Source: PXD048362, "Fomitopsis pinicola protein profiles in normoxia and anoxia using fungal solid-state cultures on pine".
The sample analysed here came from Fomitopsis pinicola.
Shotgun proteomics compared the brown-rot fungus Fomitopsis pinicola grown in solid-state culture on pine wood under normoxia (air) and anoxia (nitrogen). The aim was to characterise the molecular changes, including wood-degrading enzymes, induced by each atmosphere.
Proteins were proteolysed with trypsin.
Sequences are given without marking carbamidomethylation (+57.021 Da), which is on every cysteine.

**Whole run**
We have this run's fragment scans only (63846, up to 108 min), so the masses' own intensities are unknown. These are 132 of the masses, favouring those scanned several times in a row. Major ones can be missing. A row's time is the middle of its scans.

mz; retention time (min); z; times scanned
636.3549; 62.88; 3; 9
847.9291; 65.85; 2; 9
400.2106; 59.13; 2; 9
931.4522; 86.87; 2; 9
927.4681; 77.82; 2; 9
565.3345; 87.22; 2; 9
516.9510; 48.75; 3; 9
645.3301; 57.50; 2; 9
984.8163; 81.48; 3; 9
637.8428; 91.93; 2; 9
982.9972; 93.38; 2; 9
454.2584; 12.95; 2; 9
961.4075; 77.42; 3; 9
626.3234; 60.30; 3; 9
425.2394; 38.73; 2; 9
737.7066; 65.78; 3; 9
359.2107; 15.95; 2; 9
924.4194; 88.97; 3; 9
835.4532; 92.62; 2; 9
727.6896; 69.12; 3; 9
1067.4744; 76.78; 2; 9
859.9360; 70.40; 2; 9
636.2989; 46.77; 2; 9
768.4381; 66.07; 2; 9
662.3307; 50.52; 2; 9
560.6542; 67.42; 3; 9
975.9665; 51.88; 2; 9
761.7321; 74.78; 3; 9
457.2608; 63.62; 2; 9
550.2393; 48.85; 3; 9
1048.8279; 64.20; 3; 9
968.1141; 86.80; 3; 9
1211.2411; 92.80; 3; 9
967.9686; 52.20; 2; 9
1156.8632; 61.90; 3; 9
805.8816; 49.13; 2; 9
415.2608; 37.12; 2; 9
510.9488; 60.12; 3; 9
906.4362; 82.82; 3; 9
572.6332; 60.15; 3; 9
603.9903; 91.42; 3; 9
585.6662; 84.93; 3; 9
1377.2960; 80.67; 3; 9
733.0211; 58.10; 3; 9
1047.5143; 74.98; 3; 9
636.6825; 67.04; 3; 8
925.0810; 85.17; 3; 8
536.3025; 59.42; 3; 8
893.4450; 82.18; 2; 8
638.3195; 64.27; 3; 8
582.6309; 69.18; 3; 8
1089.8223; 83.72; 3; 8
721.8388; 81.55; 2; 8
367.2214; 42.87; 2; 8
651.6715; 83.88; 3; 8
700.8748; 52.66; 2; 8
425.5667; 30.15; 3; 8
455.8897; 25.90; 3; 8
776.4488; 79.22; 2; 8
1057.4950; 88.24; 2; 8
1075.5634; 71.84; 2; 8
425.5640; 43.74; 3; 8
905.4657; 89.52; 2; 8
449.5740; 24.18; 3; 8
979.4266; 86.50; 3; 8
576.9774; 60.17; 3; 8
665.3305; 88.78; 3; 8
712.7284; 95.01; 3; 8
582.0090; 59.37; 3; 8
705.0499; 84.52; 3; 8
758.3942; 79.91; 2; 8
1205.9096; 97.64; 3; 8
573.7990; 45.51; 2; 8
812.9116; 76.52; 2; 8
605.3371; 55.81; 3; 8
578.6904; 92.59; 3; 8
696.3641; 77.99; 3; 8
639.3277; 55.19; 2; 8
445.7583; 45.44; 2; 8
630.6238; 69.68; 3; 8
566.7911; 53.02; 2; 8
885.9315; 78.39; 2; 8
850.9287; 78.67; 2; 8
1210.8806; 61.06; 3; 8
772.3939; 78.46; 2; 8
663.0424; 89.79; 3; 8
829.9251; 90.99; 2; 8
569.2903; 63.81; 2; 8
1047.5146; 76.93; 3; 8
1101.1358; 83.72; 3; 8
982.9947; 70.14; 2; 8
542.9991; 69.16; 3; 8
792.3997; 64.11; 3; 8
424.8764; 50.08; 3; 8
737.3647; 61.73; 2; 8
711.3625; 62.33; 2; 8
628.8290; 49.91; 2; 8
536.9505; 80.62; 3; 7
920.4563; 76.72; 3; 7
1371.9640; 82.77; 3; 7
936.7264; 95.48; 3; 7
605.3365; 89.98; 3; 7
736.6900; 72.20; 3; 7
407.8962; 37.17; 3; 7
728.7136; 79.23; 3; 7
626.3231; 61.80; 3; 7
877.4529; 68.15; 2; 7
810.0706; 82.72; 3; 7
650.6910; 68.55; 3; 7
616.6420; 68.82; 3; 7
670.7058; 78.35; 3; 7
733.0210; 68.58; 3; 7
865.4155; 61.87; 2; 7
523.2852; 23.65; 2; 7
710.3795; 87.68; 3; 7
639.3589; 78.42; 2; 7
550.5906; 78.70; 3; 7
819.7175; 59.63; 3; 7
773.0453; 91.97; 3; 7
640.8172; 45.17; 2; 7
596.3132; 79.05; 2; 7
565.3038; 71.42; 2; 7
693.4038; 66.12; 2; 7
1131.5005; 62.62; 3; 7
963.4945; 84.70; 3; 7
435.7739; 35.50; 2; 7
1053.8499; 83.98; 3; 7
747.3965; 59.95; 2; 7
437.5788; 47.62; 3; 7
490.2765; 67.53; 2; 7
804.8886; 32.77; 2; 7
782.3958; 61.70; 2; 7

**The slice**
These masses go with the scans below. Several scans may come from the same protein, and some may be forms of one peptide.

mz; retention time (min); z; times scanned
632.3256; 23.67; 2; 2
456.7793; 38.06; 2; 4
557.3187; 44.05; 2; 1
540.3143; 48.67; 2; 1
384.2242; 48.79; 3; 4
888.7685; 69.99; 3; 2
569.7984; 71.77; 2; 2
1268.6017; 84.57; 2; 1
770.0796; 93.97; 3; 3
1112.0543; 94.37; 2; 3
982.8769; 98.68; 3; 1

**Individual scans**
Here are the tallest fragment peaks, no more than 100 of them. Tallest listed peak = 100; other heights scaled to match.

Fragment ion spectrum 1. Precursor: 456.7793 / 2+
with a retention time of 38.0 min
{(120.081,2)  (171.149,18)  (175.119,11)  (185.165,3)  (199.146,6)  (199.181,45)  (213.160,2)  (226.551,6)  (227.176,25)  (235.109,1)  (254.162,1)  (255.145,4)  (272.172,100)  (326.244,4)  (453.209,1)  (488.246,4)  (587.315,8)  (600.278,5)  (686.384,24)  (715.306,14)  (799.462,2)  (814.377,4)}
Annotated peaks:
ion	m/z
y1	175.119
y2	272.172
y4	488.246
y5	587.315
y6	686.384
y7	799.462
b2	227.176
b3	326.244
y2-H2O	254.162
y2-NH3	255.145
a2	199.181
int(IV-CO)	185.165
int(IV)	213.160
Sequence: LIVVTDPR
Match probability: 0.99
Probably co-isolated: VVDFYDR, charge 2, m/z 457.22; its peaks: b2 199.146, y3 453.209, y4 600.278, y5 715.306, y6 814.377

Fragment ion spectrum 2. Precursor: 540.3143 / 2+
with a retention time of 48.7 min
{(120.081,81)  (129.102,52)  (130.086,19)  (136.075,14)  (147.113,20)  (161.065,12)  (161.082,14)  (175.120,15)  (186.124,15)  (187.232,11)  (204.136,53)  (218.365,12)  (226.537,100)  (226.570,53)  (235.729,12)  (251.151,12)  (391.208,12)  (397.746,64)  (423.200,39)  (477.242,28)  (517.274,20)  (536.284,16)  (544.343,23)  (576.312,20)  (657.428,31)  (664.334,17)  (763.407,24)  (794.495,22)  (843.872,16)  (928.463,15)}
Annotated peaks:
ion	m/z
y1	147.113
y2	204.136
y5	544.343
y6	657.428
y7	794.495
y7++	397.746
b4	423.200
b5	536.284
b7	763.407
y1-H2O	129.102
y1-NH3	130.086
y2-H2O	186.124
Sequence: DGIHIINIGK
Match probability: 0.50
Runners-up: DGIHILNIGK (0.50)
Mass alone cannot separate the I and L versions.

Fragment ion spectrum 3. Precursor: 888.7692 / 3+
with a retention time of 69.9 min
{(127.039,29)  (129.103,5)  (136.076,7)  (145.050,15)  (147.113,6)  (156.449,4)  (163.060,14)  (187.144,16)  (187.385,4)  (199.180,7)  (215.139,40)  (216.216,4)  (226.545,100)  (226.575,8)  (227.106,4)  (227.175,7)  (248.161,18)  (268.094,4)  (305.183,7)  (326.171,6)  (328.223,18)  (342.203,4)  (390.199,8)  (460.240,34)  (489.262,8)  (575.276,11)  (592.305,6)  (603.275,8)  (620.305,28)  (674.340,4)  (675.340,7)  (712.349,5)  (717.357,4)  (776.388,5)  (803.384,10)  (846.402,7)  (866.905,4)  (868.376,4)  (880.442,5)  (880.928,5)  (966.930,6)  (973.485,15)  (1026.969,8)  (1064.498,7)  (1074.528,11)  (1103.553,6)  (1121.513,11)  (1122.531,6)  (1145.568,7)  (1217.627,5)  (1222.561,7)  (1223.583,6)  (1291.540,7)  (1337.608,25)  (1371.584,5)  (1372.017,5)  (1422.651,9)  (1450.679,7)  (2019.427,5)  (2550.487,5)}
Annotated peaks:
ion	m/z
y1	147.113
y2	248.161
y4	460.240
y6	674.340
y7	803.384
y9	973.485
y10	1074.528
y11	1145.568
b5	620.305
b6	717.357
b7	846.402
y1-H2O	129.103
b2-NH3	227.106
b5-NH3	603.275
int(VPE)	326.171
int(LEV)	342.203
imm Y	136.076
Sequence: KDNYVPEVSALDTSATGLEVDPDTK
Match probability: 0.99

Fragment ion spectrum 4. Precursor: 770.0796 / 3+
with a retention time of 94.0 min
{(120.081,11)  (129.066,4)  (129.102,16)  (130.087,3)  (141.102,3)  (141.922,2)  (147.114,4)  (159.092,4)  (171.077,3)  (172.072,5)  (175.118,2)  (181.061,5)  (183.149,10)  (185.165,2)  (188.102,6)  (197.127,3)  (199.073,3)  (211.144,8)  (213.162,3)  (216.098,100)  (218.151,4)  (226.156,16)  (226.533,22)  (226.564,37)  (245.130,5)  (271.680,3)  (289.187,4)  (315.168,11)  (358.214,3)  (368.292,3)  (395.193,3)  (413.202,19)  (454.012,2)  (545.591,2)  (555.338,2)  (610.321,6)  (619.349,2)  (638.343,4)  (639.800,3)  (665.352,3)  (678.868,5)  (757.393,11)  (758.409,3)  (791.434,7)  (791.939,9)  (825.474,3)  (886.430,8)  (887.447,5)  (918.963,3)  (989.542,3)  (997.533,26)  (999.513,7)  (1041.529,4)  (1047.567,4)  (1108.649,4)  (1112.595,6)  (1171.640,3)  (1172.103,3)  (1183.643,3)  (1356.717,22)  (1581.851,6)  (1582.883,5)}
Annotated peaks:
ion	m/z
y1	147.114
y2	218.151
y3	289.187
y6	610.321
y7	757.393
y8	886.430
y9	999.513
y10	1112.595
y12	1356.717
y12++	678.868
y14	1581.851
y14++	791.434
y18++	997.533
b2	216.098
b3	315.168
y1-H2O	129.102
y1-NH3	130.087
b2-NH3	199.073
b4-NH3	395.193
a2	188.102
int(PL-CO)	183.149
int(VP)	197.127
int(PL)	211.144
int(PK)	226.156
int(PF)	245.130
int(PFL)	358.214
int(PLSD)	413.202
imm F	120.081
y14++ isotope	791.939
Sequence: TNVPLSDPKPFLLEFSSFAAK
Match probability: 0.99

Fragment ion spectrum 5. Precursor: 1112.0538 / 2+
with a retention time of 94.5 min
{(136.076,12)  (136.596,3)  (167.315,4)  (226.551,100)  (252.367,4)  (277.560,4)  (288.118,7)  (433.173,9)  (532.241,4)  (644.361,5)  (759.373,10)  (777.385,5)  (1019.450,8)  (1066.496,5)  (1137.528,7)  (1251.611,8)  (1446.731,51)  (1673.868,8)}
Annotated peaks:
ion	m/z
y6	644.361
y7	759.373
y9	1066.496
y10	1137.528
y13	1446.731
y15	1673.868
b3	288.118
b7	777.385
b4-H2O	433.173
b5-H2O	532.241
imm Y	136.076
Sequence: EASYVNIPVIAFCDTDAPLK
Match probability: 0.90

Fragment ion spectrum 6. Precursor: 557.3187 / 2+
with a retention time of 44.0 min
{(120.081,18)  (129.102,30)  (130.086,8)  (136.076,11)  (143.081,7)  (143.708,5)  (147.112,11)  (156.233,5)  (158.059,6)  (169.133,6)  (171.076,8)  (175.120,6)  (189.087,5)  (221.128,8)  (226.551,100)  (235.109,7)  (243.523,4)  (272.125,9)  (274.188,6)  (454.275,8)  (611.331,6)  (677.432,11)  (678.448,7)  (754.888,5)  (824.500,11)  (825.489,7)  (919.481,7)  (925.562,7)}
Annotated peaks:
ion	m/z
y1	147.112
y6	677.432
y7	824.500
y8	925.562
b2	189.087
y1-H2O	129.102
y1-NH3	130.086
y8-H2O++	454.275
b2-H2O	171.076
b3-H2O	272.125
imm F	120.081
Sequence: STTFAAIFKK
Match probability: 0.90

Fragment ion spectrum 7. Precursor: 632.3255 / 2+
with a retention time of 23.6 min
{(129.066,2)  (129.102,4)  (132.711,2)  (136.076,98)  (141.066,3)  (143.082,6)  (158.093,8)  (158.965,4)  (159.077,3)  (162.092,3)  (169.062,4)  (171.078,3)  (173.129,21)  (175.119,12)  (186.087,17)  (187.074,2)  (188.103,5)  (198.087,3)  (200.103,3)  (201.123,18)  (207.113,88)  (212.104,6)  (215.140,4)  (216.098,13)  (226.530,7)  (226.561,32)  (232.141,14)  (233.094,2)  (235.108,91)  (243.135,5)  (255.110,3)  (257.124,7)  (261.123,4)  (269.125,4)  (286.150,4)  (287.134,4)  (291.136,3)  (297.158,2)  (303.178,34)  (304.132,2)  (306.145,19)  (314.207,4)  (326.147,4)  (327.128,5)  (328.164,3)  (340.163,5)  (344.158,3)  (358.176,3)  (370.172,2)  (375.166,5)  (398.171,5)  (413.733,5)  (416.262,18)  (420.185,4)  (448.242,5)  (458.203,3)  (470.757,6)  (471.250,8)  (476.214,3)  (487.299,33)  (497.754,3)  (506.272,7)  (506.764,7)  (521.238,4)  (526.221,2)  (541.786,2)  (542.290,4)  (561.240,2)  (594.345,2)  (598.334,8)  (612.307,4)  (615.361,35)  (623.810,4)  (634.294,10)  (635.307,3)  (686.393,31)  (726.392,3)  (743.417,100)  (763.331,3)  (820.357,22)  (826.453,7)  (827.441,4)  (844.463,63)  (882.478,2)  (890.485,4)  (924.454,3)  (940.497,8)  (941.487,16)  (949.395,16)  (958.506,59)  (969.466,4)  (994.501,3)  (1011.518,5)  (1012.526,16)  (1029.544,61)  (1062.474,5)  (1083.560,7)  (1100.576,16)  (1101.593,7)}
Annotated peaks:
ion	m/z
y1	175.119
y2	232.141
y3	303.178
y4	416.262
y5	487.299
y6	615.361
y7	686.393
y8	743.417
y9	844.463
y10	958.506
y11	1029.544
y12	1100.576
b2	235.108
b3	306.145
b4	420.185
b5	521.238
y1-NH3	158.093
y3-NH3	286.150
y6-NH3	598.334
y8-NH3	726.392
y9-H2O	826.453
y9-NH3	827.441
y9-H2O++	413.733
y10-H2O	940.497
y10-NH3	941.487
y10-H2O++	470.757
y11-NH3	1012.526
y11-H2O++	506.272
y11-NH3++	506.764
y12-NH3	1083.560
y12-H2O++	541.786
a2	207.113
precursor-NH3++	623.810
int(GA)	129.066
int(TG-H2O)	141.066
int(AA)	143.082
int(TG)	159.077
int(AN)	186.087
int(NT-CO)	188.103
int(NT-H2O)	198.087
int(AQ)	200.103
int(NT)	216.098
int(AAN)	257.124
int(ANT-H2O)	269.125
int(ANT)	287.134
int(GAQA)	328.164
int(ANTG)	344.158
imm Y	136.076
Sequence: YAANTGAQAIAGR
Match probability: 0.99
Probably co-isolated: SLLEGEGSSGGGGR, charge 2, m/z 631.80; its peaks: b2 201.123, b3 314.207, y8 634.294, y9 763.331, y10 820.357, y11 949.395, y12 1062.474

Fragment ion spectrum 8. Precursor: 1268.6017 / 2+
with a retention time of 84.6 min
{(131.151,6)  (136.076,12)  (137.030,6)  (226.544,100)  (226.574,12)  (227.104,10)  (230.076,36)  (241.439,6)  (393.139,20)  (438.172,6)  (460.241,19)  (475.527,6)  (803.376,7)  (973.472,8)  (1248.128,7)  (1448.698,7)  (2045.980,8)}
Relative to scan 3, the neutral mass is about 128.10 Da lighter. Shared peaks include that scan's y4, y7 and y9.
Annotated peaks:
ion	m/z
y4	460.241
y7	803.376
y9	973.472
b2	230.076
b3	393.139
imm Y	136.076
Sequence: DNYVPEVSALDTSATGLEVDPDTK
Match probability: 0.90

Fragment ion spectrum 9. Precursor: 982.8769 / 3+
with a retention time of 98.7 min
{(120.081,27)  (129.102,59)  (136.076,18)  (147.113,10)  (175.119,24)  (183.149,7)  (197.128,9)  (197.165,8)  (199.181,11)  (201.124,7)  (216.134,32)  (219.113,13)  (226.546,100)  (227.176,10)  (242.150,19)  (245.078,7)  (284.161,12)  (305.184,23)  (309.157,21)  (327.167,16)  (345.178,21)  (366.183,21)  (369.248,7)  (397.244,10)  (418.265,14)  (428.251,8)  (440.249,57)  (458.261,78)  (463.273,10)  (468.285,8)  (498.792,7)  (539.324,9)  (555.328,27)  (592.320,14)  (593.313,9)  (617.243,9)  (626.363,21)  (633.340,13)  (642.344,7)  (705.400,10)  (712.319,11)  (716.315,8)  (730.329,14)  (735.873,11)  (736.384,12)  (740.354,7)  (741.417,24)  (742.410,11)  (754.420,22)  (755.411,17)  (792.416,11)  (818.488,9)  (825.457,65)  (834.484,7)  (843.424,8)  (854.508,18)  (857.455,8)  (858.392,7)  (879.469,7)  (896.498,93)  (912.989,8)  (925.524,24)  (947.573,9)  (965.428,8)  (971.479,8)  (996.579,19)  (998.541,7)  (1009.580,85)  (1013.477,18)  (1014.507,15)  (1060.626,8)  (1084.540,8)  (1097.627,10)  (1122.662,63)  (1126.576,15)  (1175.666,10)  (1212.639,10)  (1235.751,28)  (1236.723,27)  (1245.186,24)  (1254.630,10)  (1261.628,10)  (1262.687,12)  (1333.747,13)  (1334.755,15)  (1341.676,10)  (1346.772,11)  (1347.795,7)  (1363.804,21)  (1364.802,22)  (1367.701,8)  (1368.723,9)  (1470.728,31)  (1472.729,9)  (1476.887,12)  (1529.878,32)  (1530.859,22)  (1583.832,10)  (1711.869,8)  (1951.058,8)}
Annotated peaks:
ion	m/z
y1	147.113
y3	305.184
y4	418.265
y5	555.328
y6	626.363
y7	754.420
y8	825.457
y9	896.498
y10	1009.580
y11	1122.662
y12	1235.751
y13	1363.804
y14	1476.887
y18	1951.058
y24++	1245.186
b3	345.178
b4	458.261
b6	642.344
b7	741.417
b8	854.508
b9	925.524
b9++	463.273
b10	996.579
b10++	498.792
b11	1097.627
b12	1212.639
b13	1341.676
b14	1470.728
b14++	735.873
b15	1583.832
b15++	792.416
b16	1711.869
b17++	912.989
y1-H2O	129.102
y4-NH3++	201.124
y9-NH3	879.469
y13-NH3	1346.772
b3-H2O	327.167
b4-H2O	440.249
int(LL-CO)	199.181
int(SK)	216.134
int(LL)	227.176
int(IQ)	242.150
int(DE)	245.078
int(PSV)	284.161
int(LLAA)	369.248
int(LPSV)	397.244
int(PSVLA)	468.285
int(PSVLAA)	539.324
y13 isotope	1364.802
Sequence: (+42.01)-SSKLPSVLAATDEEIQLLLAAQAHIGTK
Match probability: 0.99

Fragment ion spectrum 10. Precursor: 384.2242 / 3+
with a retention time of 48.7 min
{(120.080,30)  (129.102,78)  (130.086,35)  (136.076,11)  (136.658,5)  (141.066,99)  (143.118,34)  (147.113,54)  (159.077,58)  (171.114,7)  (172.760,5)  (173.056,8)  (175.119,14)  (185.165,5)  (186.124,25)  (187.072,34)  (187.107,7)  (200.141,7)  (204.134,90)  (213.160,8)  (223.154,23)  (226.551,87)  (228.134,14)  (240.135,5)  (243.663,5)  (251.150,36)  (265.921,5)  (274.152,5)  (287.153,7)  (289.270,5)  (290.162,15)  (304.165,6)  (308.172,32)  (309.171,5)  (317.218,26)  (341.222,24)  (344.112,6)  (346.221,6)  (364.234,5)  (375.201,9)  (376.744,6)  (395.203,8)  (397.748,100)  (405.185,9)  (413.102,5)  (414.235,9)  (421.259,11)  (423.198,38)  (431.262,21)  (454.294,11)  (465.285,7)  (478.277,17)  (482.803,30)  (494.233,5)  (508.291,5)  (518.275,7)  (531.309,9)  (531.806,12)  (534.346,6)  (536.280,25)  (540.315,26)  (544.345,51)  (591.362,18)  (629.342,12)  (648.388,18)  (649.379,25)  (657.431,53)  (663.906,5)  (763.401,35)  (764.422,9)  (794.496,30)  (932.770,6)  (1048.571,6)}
Annotated peaks:
ion	m/z
y1	147.113
y2	204.134
y3	317.218
y4	431.262
y5	544.345
y6	657.431
y7	794.496
y7++	397.748
y8++	454.294
y9++	482.803
y10++	540.315
b2	187.072
b5	494.233
b6++	304.165
y1-H2O	129.102
y1-NH3	130.086
y2-H2O	186.124
y2-NH3	187.107
y4-NH3	414.235
y10-H2O++	531.309
y10-NH3++	531.806
a2	159.077
int(GI-CO)	143.118
int(GI)	171.114
int(DG)	173.056
int(LN-CO)	200.141
int(IH-CO)	223.154
int(LN)	228.134
int(IH)	251.150
int(GIH)	308.172
int(IHI)	364.234
int(GIHI)	421.259
int(DGIH)	423.198
int(HILN)	478.277
Sequence: ADGIHILNIGK
Match probability: 0.75
Runners-up: ADGIHIINIGK (0.25)
Mass alone cannot separate the I and L versions.

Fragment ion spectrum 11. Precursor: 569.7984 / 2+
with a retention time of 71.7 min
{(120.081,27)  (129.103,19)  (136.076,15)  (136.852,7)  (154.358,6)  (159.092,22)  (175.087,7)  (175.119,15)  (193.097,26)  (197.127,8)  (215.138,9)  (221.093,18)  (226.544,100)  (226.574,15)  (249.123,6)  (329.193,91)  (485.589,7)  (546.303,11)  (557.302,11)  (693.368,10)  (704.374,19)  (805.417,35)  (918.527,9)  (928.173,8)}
Annotated peaks:
ion	m/z
y1	175.119
y3	329.193
y5	557.302
y6	704.374
y7	805.417
b2	221.093
a2	193.097
int(IT-H2O)	197.127
int(IT)	215.138
int(TF)	249.123
imm F	120.081
imm Y	136.076
Sequence: GYITFLDPGR
Match probability: 0.99

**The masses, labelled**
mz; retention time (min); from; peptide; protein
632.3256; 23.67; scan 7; YAANTGAQAIAGR; RPS0
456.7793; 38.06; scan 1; LIVVTDPR; RPS0
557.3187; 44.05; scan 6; STTFAAIFKK; L-dopachrome isomerase (S8EMF0)
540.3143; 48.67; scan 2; DGIHIINIGK (I or L uncertain); RPS0
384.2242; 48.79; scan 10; ADGIHILNIGK (I or L uncertain); RPS0
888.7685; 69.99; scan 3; KDNYVPEVSALDTSATGLEVDPDTK; 40S ribosomal protein S17 (S8FB91)
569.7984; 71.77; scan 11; GYITFLDPGR; L-dopachrome isomerase (S8EMF0)
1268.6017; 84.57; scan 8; DNYVPEVSALDTSATGLEVDPDTK; 40S ribosomal protein S17 (S8FB91)
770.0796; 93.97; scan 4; TNVPLSDPKPFLLEFSSFAAK; L-dopachrome isomerase (S8EMF0)
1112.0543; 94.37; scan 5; EASYVNIPVIAFCDTDAPLK; RPS0
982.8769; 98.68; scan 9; (+42.01)-SSKLPSVLAATDEEIQLLLAAQAHIGTK; RPS0

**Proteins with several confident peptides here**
- Scans 1, 2, 5, 7, 9 and 10: 6 peptides of Small ribosomal subunit protein uS2 (RPS0, S8FGR9, Fomitopsis schrenkii). These scans cover residues 2-29, 44-54, 91-103, 122-129 and 137-156 of its 298 residues.
- Scans 3 and 8: 2 peptides of 40S ribosomal protein S17 (FOMPIDRAFT_1025604, S8FB91, Fomitopsis schrenkii). These scans cover residues 81-105 of its 144 residues.
- Scans 4, 6 and 11: 3 peptides of L-dopachrome isomerase (FOMPIDRAFT_96354, S8EMF0, Fomitopsis schrenkii). These scans cover residues 8-28, 94-103 and 110-119 of its 119 residues.